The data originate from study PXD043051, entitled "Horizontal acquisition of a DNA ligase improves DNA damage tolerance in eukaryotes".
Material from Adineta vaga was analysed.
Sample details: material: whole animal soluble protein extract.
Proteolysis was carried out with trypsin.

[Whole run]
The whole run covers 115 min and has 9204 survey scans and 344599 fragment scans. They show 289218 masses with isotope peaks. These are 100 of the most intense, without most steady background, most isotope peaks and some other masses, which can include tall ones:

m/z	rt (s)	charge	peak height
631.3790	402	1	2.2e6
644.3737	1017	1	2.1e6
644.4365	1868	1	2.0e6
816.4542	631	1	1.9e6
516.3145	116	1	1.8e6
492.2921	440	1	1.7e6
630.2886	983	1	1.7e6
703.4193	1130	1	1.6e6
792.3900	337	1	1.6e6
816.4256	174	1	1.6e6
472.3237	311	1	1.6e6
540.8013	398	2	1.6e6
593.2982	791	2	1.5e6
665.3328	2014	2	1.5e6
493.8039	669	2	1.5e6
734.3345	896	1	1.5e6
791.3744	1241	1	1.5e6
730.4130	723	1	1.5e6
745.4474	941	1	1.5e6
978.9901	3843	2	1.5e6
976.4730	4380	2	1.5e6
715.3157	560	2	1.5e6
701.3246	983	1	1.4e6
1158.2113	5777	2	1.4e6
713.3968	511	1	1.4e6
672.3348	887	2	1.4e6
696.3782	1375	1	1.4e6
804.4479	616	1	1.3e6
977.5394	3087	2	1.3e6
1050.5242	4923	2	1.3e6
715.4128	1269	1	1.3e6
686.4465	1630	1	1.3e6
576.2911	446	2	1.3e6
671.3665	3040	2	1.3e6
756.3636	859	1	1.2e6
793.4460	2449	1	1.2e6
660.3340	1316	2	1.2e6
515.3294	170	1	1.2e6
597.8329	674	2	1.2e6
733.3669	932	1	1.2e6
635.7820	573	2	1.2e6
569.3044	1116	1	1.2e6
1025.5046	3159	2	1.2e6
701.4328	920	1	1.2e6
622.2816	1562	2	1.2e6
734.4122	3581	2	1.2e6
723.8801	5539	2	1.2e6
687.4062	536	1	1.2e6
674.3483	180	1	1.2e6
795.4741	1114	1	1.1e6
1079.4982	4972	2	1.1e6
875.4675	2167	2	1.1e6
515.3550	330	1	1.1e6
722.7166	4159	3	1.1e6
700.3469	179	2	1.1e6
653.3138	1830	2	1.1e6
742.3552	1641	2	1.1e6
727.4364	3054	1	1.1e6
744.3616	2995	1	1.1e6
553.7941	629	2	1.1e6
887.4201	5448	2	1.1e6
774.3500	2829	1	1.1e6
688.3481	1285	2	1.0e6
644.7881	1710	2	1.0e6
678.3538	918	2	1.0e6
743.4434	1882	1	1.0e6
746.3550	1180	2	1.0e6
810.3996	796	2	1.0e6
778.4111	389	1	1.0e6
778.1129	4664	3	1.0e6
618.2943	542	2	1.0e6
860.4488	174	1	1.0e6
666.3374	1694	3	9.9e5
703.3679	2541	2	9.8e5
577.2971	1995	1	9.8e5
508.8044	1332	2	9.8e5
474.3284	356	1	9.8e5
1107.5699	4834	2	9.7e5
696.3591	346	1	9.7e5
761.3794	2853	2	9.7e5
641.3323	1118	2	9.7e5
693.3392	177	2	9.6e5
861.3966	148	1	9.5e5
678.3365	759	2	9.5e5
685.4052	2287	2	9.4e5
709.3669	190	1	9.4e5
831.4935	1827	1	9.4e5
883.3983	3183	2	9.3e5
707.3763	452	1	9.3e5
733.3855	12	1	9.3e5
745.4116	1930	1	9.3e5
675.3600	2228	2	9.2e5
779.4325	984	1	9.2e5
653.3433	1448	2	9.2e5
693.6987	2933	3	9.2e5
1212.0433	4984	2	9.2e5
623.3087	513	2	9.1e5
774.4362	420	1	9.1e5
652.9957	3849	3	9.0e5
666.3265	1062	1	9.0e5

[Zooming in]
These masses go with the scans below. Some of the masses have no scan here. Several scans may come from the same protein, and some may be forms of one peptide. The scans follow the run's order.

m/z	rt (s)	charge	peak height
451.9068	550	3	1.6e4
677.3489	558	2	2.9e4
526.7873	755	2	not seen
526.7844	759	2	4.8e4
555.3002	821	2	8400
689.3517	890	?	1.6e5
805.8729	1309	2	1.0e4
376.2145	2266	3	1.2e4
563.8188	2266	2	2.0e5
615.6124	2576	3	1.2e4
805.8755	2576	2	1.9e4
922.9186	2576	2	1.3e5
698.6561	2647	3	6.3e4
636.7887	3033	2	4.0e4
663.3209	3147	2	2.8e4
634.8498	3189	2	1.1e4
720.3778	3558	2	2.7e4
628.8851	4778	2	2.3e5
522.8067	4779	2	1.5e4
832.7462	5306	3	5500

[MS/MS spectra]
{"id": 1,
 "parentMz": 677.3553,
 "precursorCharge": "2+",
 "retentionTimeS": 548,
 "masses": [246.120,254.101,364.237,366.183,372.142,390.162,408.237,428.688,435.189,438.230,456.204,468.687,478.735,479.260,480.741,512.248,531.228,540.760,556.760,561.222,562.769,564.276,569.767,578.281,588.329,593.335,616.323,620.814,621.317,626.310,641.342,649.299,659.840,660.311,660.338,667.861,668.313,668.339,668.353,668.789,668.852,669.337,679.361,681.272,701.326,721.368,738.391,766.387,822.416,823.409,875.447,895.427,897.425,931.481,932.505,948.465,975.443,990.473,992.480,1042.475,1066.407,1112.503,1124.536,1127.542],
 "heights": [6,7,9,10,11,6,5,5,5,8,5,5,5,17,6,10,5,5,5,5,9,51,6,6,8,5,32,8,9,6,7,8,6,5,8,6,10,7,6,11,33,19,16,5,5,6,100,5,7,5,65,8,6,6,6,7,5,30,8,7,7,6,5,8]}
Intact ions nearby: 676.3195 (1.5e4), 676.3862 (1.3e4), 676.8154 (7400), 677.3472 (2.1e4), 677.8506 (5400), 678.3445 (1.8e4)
Assigned peaks: 641.342: y5; 738.391: y6 +P; 875.447: y7 +H; 438.230: y7++; 990.473: y8 +D; 1127.542: y9 +H; 564.276: y9++; 620.814: y10++ +L; 364.237: b3 +LLH; 479.260: b4 +D; 616.323: b5 +H; 408.237: y3-NH3; 721.368: y6-NH3; 588.329: a5; 668.353: prec-H2O++; 668.852: prec-NH3++; 621.317: y10++ M+1
Peptide matches:
1. LLHDHPESLHR, probability 75%

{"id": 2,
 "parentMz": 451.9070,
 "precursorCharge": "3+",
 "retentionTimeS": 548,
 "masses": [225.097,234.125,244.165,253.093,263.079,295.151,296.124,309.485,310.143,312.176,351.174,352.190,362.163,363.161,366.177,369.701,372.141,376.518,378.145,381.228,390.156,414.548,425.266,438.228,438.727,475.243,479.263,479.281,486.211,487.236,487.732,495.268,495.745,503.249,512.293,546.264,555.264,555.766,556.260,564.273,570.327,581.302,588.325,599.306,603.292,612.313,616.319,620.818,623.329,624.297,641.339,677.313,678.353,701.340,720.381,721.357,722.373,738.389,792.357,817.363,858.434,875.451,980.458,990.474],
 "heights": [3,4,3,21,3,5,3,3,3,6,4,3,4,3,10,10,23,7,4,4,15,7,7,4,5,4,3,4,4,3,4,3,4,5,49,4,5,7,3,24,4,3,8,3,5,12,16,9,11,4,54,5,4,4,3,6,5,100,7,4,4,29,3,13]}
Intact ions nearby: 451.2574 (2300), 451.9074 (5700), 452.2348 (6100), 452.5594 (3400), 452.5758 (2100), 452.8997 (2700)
Assigned peaks: 312.176: y2 +HR; 425.266: y3 +L; 512.293: y4 +S; 641.339: y5 +E; 738.389: y6 +P; 369.701: y6++; 875.451: y7 +H; 438.228: y7++; 990.474: y8 +D; 495.745: y8++; 564.273: y9++ +H; 376.518: y9+++; 620.818: y10++ +L; 479.263: b4; 616.319: b5 +H; 295.151: y2-NH3; 495.268: y4-NH3; 623.329: y5-H2O; 720.381: y6-H2O; 721.357: y6-NH3; 858.434: y7-NH3; 487.236: y8-NH3++; 555.264: y9-H2O++; 555.766: y9-NH3++; 581.302: b10-H2O++; 588.325: a5; 225.097: int(HD-CO); 253.093: int(HD); 366.177: int(LHD); 390.156: int(HDH)
Peptide matches:
1. LLHDHPESLHR, probability 75%

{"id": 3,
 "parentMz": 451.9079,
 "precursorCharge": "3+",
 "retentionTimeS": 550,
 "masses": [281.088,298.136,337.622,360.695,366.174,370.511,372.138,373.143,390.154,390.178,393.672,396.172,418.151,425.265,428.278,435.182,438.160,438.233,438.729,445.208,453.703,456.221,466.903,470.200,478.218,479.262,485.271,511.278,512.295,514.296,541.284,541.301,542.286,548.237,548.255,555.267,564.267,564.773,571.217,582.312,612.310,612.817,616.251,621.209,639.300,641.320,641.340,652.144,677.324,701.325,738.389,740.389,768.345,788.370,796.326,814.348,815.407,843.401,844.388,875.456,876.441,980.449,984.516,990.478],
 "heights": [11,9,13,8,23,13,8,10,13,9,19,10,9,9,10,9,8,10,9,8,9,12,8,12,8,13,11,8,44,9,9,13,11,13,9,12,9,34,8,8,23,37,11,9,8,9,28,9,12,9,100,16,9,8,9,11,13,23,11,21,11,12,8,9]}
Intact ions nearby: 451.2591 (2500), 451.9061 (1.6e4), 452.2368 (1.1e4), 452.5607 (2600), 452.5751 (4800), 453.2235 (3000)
Assigned peaks: 425.265: y3 +LHR; 512.295: y4 +S; 641.340: y5 +E; 738.389: y6 +P; 875.456: y7 +H; 438.233: y7++; 990.478: y8 +D; 564.267: y9++ +H; 479.262: b4; 360.695: y6-H2O++; 555.267: y9-H2O++; 612.310: y10-NH3++; 456.221: b8-H2O++; 390.154: int(HDH)
Peptide matches:
1. LLHDHPESLHR, probability 75%

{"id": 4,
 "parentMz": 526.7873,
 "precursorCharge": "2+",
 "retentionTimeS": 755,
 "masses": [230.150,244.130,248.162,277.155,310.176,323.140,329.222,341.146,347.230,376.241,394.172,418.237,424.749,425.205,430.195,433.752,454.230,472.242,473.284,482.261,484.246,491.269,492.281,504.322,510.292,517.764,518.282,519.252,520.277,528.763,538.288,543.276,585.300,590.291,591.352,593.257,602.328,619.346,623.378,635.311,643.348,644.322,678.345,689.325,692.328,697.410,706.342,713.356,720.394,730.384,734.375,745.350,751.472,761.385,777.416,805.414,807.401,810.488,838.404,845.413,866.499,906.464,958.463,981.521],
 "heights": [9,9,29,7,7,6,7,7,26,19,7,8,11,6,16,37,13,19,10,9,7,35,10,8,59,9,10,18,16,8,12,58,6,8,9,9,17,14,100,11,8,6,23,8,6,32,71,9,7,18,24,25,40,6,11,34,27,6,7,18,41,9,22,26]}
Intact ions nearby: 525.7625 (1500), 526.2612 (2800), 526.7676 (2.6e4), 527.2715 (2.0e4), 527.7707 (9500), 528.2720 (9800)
Assigned peaks: 248.162: y2 +TK; 347.230: y3 +V; 510.292: y4 +Y; 623.378: y5 +L; 751.472: y6 +K; 376.241: y6++; 866.499: y7 +D; 433.752: y7++; 981.521: y8 +D; 491.269: y8++; 430.195: b4; 543.276: b5 +L; 706.342: b6 +Y; 805.414: b7 +V; 906.464: b8 +T; 230.150: y2-H2O; 329.222: y3-H2O; 492.281: y4-H2O; 424.749: y7-H2O++; 482.261: y8-H2O++; 689.325: b6-NH3; 678.345: a6; 777.416: a7; 244.130: int(DK); 277.155: int(LY); 472.242: int(DDKL); 504.322: int(KLYV); 520.277: int(DKLY)
Peptide matches:
1. ADDKLYVTK, probability 99%

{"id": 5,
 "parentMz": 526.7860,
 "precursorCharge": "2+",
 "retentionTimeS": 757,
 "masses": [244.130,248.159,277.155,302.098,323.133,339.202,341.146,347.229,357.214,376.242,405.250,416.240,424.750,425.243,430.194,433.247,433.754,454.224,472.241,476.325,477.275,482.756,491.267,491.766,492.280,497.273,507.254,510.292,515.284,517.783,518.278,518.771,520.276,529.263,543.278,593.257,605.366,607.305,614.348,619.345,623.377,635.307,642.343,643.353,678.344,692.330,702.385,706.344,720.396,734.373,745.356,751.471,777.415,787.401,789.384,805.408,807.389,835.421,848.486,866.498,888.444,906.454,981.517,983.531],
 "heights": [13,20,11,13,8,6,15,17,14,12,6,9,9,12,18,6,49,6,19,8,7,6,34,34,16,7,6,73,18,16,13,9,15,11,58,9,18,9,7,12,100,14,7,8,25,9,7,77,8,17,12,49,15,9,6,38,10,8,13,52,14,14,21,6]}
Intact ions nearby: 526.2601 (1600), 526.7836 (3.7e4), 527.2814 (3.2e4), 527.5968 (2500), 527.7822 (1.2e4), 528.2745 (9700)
The same precursor as scan 4 and at about the same time. Recurring here: scan 4's y4, y5, y6, y6++, y7, y7++, y8 and y8++.
Assigned peaks: 248.159: y2 +TK; 347.229: y3 +V; 510.292: y4 +Y; 623.377: y5 +L; 751.471: y6 +K; 376.242: y6++; 866.498: y7 +D; 433.754: y7++; 981.517: y8 +D; 491.267: y8++; 302.098: b3 +ADD; 430.194: b4 +K; 543.278: b5 +L; 706.344: b6 +Y; 805.408: b7 +V; 906.454: b8 +T; 492.280: y4-H2O; 605.366: y5-H2O; 848.486: y7-H2O; 424.750: y7-H2O++; 425.243: y7-NH3++; 482.756: y8-NH3++; 787.401: b7-H2O; 888.444: b8-H2O; 515.284: a5; 678.344: a6; 777.415: a7; 517.783: prec-H2O++; 244.130: int(DK); 277.155: int(LY); 357.214: int(DKL); 405.250: int(KLY); 472.241: int(DDKL); 520.276: int(DKLY); 491.766: y8++ M+1
Peptide matches:
1. ADDKLYVTK, probability 99%

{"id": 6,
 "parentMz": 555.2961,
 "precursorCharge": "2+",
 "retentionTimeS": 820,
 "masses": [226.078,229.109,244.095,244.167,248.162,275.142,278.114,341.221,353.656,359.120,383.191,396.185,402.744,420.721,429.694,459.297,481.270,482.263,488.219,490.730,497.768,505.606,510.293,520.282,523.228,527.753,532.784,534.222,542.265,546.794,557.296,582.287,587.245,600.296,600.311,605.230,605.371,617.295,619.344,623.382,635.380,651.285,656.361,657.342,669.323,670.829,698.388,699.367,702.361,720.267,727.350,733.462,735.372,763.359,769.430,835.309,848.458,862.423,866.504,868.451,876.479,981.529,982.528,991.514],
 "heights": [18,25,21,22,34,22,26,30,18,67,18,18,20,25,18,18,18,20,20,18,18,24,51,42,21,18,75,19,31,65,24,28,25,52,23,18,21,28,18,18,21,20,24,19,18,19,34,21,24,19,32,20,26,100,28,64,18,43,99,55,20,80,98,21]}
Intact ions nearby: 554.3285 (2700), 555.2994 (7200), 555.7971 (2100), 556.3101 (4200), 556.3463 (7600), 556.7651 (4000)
Against scan 4, the neutral mass is about 57.02 Da heavier. The peaks in common include scan 4's y2, y4, y5, y7 and y8. Shifted by that mass: scan 4's b5 to 600.296 (b6 here), b6 to 763.359 (b7 here), b7 to 862.423 (b8 here).
Assigned peaks: 248.162: y2 +TK; 510.293: y4 +YV; 623.382: y5 +L; 866.504: y7 +DK; 981.529: y8 +D; 244.095: b3 +GAD; 359.120: b4 +D; 600.296: b6 +KL; 763.359: b7 +Y; 862.423: b8 +V; 605.371: y5-H2O; 733.462: y6-H2O; 482.263: y8-H2O++; 226.078: b3-H2O; 582.287: b6-H2O; 735.372: a7; 520.282: int(DKLY); 982.528: y8 M+1
Peptide matches:
1. GADDKLYVTK, probability 99%

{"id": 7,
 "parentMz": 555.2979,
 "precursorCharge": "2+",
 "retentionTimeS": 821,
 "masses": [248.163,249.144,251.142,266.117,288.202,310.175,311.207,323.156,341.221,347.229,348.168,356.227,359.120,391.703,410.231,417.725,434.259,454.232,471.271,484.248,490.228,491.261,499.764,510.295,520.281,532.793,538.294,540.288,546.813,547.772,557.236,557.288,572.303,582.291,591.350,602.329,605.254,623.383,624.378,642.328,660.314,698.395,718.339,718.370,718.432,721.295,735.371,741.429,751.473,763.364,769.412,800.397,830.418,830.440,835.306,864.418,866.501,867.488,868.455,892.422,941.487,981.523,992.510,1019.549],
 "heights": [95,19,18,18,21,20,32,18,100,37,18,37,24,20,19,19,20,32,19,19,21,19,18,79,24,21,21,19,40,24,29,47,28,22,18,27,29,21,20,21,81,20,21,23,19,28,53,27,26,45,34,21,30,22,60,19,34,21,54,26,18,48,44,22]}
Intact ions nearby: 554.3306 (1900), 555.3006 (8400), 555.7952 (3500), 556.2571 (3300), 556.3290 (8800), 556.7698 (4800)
Same precursor as scan 6 and at about the same time. The peaks in common include that scan's b4, b7, y2, y4, y5, y7 and y8.
Assigned peaks: 248.163: y2 +TK; 347.229: y3 +V; 510.295: y4 +Y; 623.383: y5 +L; 751.473: y6 +K; 866.501: y7 +D; 981.523: y8 +D; 491.261: y8++; 359.120: b4; 763.364: b7 +KLY; 582.291: b6-H2O; 735.371: a7; 520.281: int(DKLY)
Peptide matches:
1. GADDKLYVTK, probability 99%

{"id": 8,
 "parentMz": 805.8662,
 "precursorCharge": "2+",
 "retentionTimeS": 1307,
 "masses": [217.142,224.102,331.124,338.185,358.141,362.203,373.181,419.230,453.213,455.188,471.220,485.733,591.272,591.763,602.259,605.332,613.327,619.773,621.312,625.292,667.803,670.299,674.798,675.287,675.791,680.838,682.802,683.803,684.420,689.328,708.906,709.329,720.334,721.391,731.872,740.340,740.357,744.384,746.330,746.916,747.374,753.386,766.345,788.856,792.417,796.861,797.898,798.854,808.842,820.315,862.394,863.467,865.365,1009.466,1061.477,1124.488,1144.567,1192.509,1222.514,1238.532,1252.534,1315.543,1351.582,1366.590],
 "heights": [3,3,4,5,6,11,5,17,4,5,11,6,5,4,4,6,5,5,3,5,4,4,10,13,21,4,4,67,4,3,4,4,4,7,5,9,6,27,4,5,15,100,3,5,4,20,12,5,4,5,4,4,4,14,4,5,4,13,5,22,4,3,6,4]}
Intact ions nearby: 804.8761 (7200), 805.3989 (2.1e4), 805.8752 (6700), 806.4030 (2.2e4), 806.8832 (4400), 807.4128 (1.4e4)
Assigned peaks: 362.203: y4; 419.230: y5 +G; 591.272: y7 +GD; 747.374: y8 +R; 862.394: y9 +D; 1009.466: y10 +F; 1124.488: y11 +D; 1238.532: y13 +GG; 619.773: y13++; 1366.590: y14 +Q; 683.803: y14++; 740.340: y15++ +I; 602.259: b6; 1192.509: b11; 675.791: b13++ +GT; 674.798: y14-H2O++; 675.287: y14-NH3++; 796.861: prec-H2O++; 331.124: int(GDGT)
Peptide matches:
1. MIQGGDFDRGDGTGGK, probability 99%

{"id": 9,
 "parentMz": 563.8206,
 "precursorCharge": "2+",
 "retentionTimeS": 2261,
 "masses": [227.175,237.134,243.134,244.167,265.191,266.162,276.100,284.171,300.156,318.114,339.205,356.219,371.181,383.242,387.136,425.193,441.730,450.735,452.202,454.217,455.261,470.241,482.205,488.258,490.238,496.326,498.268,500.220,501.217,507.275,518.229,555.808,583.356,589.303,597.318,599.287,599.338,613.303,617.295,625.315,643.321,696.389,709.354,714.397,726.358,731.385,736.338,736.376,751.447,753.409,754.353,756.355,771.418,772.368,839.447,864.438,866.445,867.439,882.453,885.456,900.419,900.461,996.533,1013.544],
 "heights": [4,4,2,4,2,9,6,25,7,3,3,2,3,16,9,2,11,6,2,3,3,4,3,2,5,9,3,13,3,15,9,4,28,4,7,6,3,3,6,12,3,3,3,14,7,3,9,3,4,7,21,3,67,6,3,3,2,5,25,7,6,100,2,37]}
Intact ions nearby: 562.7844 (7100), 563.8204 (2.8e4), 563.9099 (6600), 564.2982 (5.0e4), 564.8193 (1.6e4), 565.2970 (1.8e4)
Assigned peaks: 284.171: y2 +HK; 383.242: y3 +V; 496.326: y4 +I; 583.356: y5 +S; 714.397: y6 +M; 771.418: y7 +G; 900.461: y8 +E; 450.735: y8++; 1013.544: y9 +L; 507.275: y9++; 227.175: b2 +IL; 356.219: b3 +E; 266.162: y2-H2O; 696.389: y6-H2O; 753.409: y7-H2O; 882.453: y8-H2O; 441.730: y8-H2O++; 498.268: y9-H2O++; 613.303: b6-H2O; 237.134: int(VH); 243.134: int(LE); 276.100: int(GMS); 300.156: int(LEG); 318.114: int(EGM)
Peptide matches:
1. ILEGMSIVHK, probability 99%

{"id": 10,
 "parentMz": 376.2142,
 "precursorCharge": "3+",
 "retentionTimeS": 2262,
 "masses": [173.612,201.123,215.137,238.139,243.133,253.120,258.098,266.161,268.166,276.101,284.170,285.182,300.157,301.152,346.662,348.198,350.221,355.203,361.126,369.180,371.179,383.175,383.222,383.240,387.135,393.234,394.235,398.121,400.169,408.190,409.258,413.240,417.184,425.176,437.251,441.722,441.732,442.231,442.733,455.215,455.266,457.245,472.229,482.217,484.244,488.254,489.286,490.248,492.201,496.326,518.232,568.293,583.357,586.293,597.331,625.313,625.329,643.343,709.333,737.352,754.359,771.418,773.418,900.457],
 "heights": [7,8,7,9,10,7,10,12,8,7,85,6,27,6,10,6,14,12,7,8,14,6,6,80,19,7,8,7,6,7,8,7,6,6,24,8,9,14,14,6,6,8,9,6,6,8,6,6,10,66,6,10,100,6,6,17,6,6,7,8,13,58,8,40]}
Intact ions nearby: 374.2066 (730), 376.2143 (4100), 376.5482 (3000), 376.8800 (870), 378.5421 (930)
The same neutral mass as scan 9, in a different charge state and at about the same time. Shared peaks include scan 9's y2, y3, y4, y5, y7 and y8.
Assigned peaks: 284.170: y2 +HK; 383.240: y3 +V; 496.326: y4 +I; 583.357: y5 +S; 771.418: y7 +GM; 900.457: y8 +E; 413.240: b4; 266.161: y2-H2O; 441.732: y8-H2O++; 201.123: int(SI); 215.137: int(LE-CO); 243.133: int(LE); 276.101: int(GMS); 300.157: int(LEG); 350.221: int(IVH); 437.251: int(SIVH)
Peptide matches:
1. ILEGMSIVHK, probability 99%

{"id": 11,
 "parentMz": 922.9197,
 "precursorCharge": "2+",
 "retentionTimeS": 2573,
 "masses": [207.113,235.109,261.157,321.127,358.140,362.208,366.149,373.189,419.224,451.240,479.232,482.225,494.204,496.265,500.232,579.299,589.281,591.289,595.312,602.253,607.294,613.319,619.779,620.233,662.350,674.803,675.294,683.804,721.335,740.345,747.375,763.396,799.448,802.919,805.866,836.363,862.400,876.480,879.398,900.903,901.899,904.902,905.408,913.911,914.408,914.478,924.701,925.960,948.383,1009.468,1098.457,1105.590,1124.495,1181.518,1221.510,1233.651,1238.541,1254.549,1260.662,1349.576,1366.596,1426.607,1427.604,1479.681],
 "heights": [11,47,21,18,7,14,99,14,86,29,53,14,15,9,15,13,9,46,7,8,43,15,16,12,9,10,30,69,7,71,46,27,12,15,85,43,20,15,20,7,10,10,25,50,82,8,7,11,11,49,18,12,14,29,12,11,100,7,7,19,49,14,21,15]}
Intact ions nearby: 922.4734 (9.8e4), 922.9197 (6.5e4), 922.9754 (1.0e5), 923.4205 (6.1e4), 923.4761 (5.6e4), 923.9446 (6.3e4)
Relative to scan 8, the neutral mass is about 234.11 Da heavier. The peaks in common include scan 8's y9, y10, y11, y13, y13++, y14, y14++ and y15++. Moved by the same mass: scan 8's b6 to 836.363 (b8 here), b11 to 1426.607 (b13 here).
Assigned peaks: 261.157: y3 +GGK; 362.208: y4 +T; 419.224: y5 +G; 747.375: y8 +RGD; 862.400: y9 +D; 1009.468: y10 +F; 1124.495: y11 +D; 1181.518: y12 +G; 1238.541: y13 +G; 619.779: y13++; 1366.596: y14 +Q; 683.804: y14++; 1479.681: y15 +I; 740.345: y15++; 805.866: y16++ +M; 879.398: y17++ +F; 235.109: b2 +SF; 366.149: b3 +M; 479.232: b4 +I; 607.294: b5 +Q; 721.335: b7 +GG; 836.363: b8 +D; 1098.457: b10 +FD; 1254.549: b11 +R; 1426.607: b13 +GD; 1221.510: y13-NH3; 1349.576: y14-NH3; 674.803: y14-H2O++; 675.294: y14-NH3++; 589.281: b5-H2O; 207.113: a2; 451.240: a4; 579.299: a5; 913.911: prec-H2O++; 914.408: prec-NH3++; 373.189: int(MIQ); 1427.604: b13 M+1
Peptide matches:
1. SFMIQGGDFDRGDGTGGK, probability 99%

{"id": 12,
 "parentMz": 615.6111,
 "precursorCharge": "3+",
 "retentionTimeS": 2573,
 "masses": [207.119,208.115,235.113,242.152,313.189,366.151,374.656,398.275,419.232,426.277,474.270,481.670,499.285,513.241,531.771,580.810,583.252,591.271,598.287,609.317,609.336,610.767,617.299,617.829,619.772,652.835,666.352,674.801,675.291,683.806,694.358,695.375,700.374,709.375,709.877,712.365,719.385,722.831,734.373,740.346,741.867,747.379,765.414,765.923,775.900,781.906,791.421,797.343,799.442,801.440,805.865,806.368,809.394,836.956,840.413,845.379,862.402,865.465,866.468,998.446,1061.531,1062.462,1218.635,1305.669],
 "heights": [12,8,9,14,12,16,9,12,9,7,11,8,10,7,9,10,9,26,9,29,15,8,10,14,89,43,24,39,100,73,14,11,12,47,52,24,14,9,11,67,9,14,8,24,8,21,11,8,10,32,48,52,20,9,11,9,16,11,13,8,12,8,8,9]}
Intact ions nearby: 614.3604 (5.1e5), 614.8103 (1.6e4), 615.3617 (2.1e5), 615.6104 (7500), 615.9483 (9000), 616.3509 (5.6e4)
Same neutral mass as scan 11, in a different charge state and at about the same time. The peaks in common include scan 11's b3, y5, y8, y9, y13++, y14++, y15++ and y16++.
Assigned peaks: 419.232: y5; 591.271: y7 +GD; 747.379: y8 +R; 862.402: y9 +D; 619.772: y13++; 683.806: y14++ +Q; 740.346: y15++ +I; 805.865: y16++ +M; 366.151: b3 +SFM; 845.379: y9-NH3; 610.767: y13-H2O++; 674.801: y14-H2O++; 675.291: y14-NH3++; 797.343: y16-NH3++; 242.152: int(IQ); 806.368: y16++ M+1
Peptide matches:
1. SFMIQGGDFDRGDGTGGK, probability 90%

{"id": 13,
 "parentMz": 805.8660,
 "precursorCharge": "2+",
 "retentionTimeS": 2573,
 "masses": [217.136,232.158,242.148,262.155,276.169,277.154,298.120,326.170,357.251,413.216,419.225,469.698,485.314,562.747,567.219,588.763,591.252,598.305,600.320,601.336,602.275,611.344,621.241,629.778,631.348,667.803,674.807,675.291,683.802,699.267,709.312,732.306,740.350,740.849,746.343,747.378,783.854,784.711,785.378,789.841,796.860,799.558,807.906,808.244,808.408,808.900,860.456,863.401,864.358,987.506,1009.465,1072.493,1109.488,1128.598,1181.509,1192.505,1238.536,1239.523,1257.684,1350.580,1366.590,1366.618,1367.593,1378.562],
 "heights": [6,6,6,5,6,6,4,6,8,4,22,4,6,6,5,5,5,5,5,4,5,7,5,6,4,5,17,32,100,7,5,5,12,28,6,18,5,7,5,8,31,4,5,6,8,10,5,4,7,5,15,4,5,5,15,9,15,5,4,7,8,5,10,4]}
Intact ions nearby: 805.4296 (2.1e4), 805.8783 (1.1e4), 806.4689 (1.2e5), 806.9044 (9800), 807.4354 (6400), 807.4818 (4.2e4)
The same precursor as scan 8, but 21 min later. The peaks in common include scan 8's b11, y5, y8, y10, y13, y14, y14++ and y15++.
Assigned peaks: 419.225: y5; 747.378: y8 +RGD; 1009.465: y10 +FD; 562.747: y11++ +D; 1181.509: y12 +G; 591.252: y12++; 1238.536: y13 +G; 1366.590: y14 +Q; 683.802: y14++; 740.350: y15++ +I; 864.358: b8; 1192.505: b11 +RGD; 1350.580: b13 +GT; 674.807: y14-H2O++; 675.291: y14-NH3++; 732.306: b7-NH3; 217.136: a2; 796.860: prec-H2O++; 242.148: int(IQ); 1367.593: y14 M+1
Peptide matches:
1. MIQGGDFDRGDGTGGK, probability 99%

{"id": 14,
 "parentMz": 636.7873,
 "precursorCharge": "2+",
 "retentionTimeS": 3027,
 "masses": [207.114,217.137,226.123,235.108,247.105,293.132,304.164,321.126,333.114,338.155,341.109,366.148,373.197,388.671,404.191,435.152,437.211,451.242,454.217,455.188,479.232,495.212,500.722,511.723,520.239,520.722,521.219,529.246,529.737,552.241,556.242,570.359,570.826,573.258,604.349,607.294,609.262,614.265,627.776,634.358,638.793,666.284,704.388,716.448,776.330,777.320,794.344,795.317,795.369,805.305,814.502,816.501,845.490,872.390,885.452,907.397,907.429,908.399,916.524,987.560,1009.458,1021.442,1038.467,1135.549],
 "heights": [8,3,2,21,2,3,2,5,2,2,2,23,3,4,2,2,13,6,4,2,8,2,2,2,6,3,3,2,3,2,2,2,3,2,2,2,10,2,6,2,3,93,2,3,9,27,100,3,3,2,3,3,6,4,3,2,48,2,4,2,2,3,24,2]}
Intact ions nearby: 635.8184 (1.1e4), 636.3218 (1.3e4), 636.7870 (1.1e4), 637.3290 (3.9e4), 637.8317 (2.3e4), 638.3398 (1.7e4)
Against scan 11, the neutral mass is about 572.26 Da lighter. The peaks in common include scan 11's b2, b3, b4 and b5. Shifted by that mass: scan 11's y10 to 437.211 (y3 here), y11 to 552.241 (y4 here), y12 to 609.262 (y5 here), y13 to 666.284 (y6 here), y14 to 794.344 (y7 here).
Assigned peaks: 437.211: y3 +FDR; 552.241: y4 +D; 609.262: y5 +G; 666.284: y6 +G; 794.344: y7 +Q; 907.429: y8 +I; 454.217: y8++; 1038.467: y9 +M; 235.108: b2 +SF; 366.148: b3 +M; 479.232: b4 +I; 607.294: b5 +Q; 776.330: y7-H2O; 777.320: y7-NH3; 388.671: y7-H2O++; 1021.442: y9-NH3; 207.114: a2; 338.155: a3; 627.776: prec-H2O++; 435.152: int(GDFD)
Peptide matches:
1. SFMIQGGDFDR, probability 99%

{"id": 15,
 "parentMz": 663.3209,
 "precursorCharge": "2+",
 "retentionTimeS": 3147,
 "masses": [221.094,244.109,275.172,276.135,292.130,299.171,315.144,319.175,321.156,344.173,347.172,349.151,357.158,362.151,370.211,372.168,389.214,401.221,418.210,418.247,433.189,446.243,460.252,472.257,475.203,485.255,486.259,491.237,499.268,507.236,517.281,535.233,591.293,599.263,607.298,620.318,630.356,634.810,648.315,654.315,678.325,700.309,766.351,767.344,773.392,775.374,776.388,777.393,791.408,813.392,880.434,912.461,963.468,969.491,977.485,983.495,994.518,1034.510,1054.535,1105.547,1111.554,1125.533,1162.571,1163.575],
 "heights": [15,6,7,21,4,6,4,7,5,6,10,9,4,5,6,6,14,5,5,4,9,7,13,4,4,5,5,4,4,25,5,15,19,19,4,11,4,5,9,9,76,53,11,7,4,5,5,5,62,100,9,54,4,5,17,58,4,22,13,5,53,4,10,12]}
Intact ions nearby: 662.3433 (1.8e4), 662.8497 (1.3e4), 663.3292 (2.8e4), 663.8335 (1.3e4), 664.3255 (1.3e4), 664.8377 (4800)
Assigned peaks: 275.172: y3 +AGK; 389.214: y4 +N; 460.252: y5 +A; 591.293: y6 +M; 678.325: y7 +S; 791.408: y8 +L; 977.485: y9 +W; 1034.510: y10 +G; 1105.547: y11 +A; 1162.571: y12 +G; 221.094: b2 +YG; 292.130: b3 +A; 349.151: b4 +G; 535.233: b5 +W; 648.315: b6 +L; 773.392: y8-H2O; 321.156: a4; 507.236: a5; 620.318: a6; 654.315: prec-H2O++; 315.144: int(AGW); 372.168: int(GAGW); 1163.575: y12 M+1
Peptide matches:
1. YGAGWLSMANAGK, probability 99%

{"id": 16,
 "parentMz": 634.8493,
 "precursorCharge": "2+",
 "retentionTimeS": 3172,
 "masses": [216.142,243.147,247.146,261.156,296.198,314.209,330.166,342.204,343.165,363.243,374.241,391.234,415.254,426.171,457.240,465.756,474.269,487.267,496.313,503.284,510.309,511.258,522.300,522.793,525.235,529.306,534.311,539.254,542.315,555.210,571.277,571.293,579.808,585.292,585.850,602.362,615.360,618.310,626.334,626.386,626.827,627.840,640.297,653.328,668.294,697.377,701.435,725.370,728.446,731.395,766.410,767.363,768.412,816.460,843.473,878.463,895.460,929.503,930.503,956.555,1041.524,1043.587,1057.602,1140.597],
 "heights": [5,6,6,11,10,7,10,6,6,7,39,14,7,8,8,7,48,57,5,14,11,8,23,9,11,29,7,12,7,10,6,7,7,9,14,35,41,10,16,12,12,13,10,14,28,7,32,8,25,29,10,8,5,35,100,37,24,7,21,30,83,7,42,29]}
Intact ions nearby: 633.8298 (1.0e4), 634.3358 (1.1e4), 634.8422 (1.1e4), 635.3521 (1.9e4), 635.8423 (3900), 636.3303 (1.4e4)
Assigned peaks: 261.156: y3 +GGK; 374.241: y4 +I; 503.284: y5 +E; 731.395: y7 +DI; 878.463: y8 +F; 1041.524: y9 +Y; 1140.597: y10 +V; 391.234: b3 +KVY; 653.328: b5 +FD; 766.410: b6 +I; 895.460: b7 +E; 243.147: y3-H2O; 363.243: a3; 626.334: prec-NH3++; 525.235: int(VYFD); 539.254: int(YFDI)
Peptide matches:
1. KVYFDIEIGGK, probability 99%
Likely co-fragmented peptide: VLTIDIKPGWK (2+, m/z 635.38): 314.209: b3; 487.267: y4; 615.360: y5; 728.446: y6; 843.473: y7; 956.555: y8; 1057.602: y9

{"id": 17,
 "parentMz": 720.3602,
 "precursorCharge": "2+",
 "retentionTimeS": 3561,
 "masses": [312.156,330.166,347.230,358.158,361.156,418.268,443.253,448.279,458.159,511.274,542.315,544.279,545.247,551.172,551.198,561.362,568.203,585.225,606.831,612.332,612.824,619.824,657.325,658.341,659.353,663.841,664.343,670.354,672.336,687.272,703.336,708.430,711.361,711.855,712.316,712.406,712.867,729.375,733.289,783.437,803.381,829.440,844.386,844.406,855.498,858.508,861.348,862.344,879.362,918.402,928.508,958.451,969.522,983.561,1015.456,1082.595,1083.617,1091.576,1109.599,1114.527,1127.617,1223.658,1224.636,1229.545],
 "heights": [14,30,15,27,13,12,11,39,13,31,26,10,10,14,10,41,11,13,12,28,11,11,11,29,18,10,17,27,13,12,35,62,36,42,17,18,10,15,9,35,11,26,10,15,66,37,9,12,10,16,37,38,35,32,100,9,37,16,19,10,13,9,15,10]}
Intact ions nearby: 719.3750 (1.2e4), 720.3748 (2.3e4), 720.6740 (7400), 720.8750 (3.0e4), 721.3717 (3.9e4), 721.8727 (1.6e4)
Assigned peaks: 347.230: y3 +TVK; 448.279: y4 +T; 561.362: y5 +I; 708.430: y6 +F; 855.498: y7 +F; 983.561: y8 +Q; 1127.617: y10 +GS; 585.225: b6; 879.362: b8 +FF; 1109.599: y10-H2O; 1223.658: y11-H2O; 1224.636: y11-NH3; 612.332: y11-H2O++; 612.824: y11-NH3++; 568.203: b6-NH3; 861.348: b8-H2O; 862.344: b8-NH3; 711.361: prec-H2O++; 711.855: prec-NH3++
Peptide matches:
1. DT[Dehydrated]NGSQFFITTVK, probability 35%
2. DTNGS[Dehydrated]QFFITTVK, probability 20%
3. D[Dehydrated]TNGSQFFITTVK, probability 20%
4. DTNGS[Dehydrated]QFFLTTVK, probability 10%

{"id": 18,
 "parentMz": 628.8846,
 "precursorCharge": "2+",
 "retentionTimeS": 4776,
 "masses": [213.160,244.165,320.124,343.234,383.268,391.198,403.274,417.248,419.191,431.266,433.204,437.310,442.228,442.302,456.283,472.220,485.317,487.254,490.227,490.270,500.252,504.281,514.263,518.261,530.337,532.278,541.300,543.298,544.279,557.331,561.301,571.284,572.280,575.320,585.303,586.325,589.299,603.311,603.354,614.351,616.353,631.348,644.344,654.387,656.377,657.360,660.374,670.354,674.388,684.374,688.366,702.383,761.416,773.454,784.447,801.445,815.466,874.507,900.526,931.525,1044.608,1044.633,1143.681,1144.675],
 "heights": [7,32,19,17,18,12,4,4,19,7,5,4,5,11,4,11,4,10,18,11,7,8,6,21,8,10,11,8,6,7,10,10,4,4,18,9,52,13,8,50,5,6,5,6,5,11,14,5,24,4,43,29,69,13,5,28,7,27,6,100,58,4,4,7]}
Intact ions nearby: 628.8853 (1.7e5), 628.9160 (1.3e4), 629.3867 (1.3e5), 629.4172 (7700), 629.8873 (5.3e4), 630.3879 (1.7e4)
Assigned peaks: 244.165: y2 +PK; 343.234: y3 +V; 442.302: y4 +V; 557.331: y5 +D; 614.351: y6 +G; 761.416: y7 +F; 874.507: y8 +L; 931.525: y9 +G; 1044.608: y10 +I; 1143.681: y11 +V; 213.160: b2 +IV; 383.268: b4 +IG; 815.466: b8; 320.124: int(FGD); 419.191: int(FGDV); 431.266: int(IGLF)
Peptide matches:
1. IVIGLFGDVVPK, probability 99%

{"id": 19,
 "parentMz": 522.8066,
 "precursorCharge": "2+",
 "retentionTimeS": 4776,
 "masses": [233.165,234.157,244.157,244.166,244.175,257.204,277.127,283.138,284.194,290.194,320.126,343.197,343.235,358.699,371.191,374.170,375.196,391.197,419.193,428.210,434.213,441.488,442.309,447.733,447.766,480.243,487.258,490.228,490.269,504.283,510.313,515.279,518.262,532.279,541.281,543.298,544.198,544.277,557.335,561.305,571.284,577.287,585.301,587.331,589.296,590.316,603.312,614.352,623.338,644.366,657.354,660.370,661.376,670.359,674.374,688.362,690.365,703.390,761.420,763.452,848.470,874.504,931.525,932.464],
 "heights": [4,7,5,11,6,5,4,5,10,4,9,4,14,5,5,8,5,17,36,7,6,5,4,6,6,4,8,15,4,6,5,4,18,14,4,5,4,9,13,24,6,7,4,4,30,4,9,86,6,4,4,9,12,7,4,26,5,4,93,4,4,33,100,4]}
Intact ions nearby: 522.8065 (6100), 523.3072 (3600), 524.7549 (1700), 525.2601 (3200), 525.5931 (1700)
Against scan 18, this peptide measures about 212.16 Da lighter. The two peak together, so the shorter may have broken off the longer in the ion source. Shared peaks include that scan's y2, y3, y5, y6, y7, y8 and y9. Moved by the same mass: scan 18's b8 to 603.312 (b6 here).
Assigned peaks: 244.166: y2 +PK; 343.235: y3 +V; 557.335: y5 +DV; 614.352: y6 +G; 761.420: y7 +F; 874.504: y8 +L; 931.525: y9 +G; 284.194: b3 +IGL; 603.312: b6 +FGD; 585.301: b6-H2O; 320.126: int(FGD); 371.191: int(GDVV); 419.193: int(FGDV)
Peptide matches:
1. IGLFGDVVPK, probability 99%

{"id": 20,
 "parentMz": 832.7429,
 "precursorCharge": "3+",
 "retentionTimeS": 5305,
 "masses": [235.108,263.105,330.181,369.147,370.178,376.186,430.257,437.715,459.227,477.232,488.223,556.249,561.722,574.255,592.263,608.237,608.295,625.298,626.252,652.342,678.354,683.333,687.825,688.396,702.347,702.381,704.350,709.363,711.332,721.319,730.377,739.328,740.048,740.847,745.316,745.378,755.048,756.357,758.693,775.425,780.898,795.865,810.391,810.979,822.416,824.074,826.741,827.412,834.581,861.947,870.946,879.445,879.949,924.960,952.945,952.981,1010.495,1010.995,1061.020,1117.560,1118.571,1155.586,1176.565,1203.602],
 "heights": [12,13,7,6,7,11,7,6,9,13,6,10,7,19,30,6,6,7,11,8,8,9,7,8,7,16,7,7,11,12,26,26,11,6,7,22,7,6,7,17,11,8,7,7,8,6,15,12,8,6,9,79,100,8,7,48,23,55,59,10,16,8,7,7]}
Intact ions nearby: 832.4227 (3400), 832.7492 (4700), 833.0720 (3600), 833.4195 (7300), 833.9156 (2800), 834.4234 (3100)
Assigned peaks: 879.445: y15++; 952.981: y16++ +F; 1010.495: y17++ +D; 1061.020: y18++ +T; 1117.560: y19++ +I; 745.378: y19+++; 263.105: b2 +FD; 376.186: b3 +I; 477.232: b4 +T; 592.263: b5 +D; 739.328: b6 +F; 822.416: y14-NH3++; 870.946: y15-NH3++; 459.227: b4-H2O; 574.255: b5-H2O; 721.319: b6-H2O; 235.108: a2; 711.332: a6; 826.741: prec-H2O+++; 879.949: y15++ M+1; 1010.995: y17++ M+1
Peptide matches:
1. FDITDFPTTPISHYFHTLTDK, probability 90%

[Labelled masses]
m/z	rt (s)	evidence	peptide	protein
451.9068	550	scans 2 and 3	LLHDHPESLHR (uncertain)	-
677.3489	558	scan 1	LLHDHPESLHR (uncertain)	-
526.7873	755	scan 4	ADDKLYVTK	Peptidyl-prolyl cis-trans isomerase (A0A814EQ91)
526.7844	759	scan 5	ADDKLYVTK	Peptidyl-prolyl cis-trans isomerase (A0A814EQ91)
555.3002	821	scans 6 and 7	GADDKLYVTK	Peptidyl-prolyl cis-trans isomerase (A0A814EQ91)
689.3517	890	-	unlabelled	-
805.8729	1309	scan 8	MIQGGDFDRGDGTGGK	Peptidyl-prolyl cis-trans isomerase (A0A814EQ91)
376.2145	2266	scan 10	ILEGMSIVHK	Peptidyl-prolyl cis-trans isomerase (A0A814EQ91)
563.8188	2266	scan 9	ILEGMSIVHK	Peptidyl-prolyl cis-trans isomerase (A0A814EQ91)
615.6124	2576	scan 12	SFMIQGGDFDRGDGTGGK	Peptidyl-prolyl cis-trans isomerase (A0A814EQ91)
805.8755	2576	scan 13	MIQGGDFDRGDGTGGK	Peptidyl-prolyl cis-trans isomerase (A0A814EQ91)
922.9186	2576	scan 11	SFMIQGGDFDRGDGTGGK	Peptidyl-prolyl cis-trans isomerase (A0A814EQ91)
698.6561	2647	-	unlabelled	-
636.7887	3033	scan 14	SFMIQGGDFDR	Peptidyl-prolyl cis-trans isomerase (A0A814EQ91)
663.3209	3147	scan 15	YGAGWLSMANAGK	Peptidyl-prolyl cis-trans isomerase (A0A814EQ91)
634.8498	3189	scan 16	KVYFDIEIGGK	Peptidyl-prolyl cis-trans isomerase (A0A814EQ91)
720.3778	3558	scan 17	DT[Dehydrated]NGSQFFITTVK (site uncertain)	Peptidyl-prolyl cis-trans isomerase (A0A814EQ91)
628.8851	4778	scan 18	IVIGLFGDVVPK	Peptidyl-prolyl cis-trans isomerase (A0A814EQ91)
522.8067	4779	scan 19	IGLFGDVVPK	Peptidyl-prolyl cis-trans isomerase (A0A814EQ91)
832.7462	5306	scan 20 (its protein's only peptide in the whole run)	FDITDFPTTPISHYFHTLTDK	Protein-tyrosine-phosphatase (A0A813TKY7) (rests on one peptide)

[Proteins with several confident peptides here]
- Scans 4, 5, 6, 7, 8, 9, 10, 11, 12, 13, 14, 15, 16, 17, 18 and 19: 11 peptides of Peptidyl-prolyl cis-trans isomerase (XAT740_LOCUS11729, A0A814EQ91, Adineta ricciae). These scans cover residues 21-41, 46-57, 85-102, 119-144 and 158-167 of its 208 residues.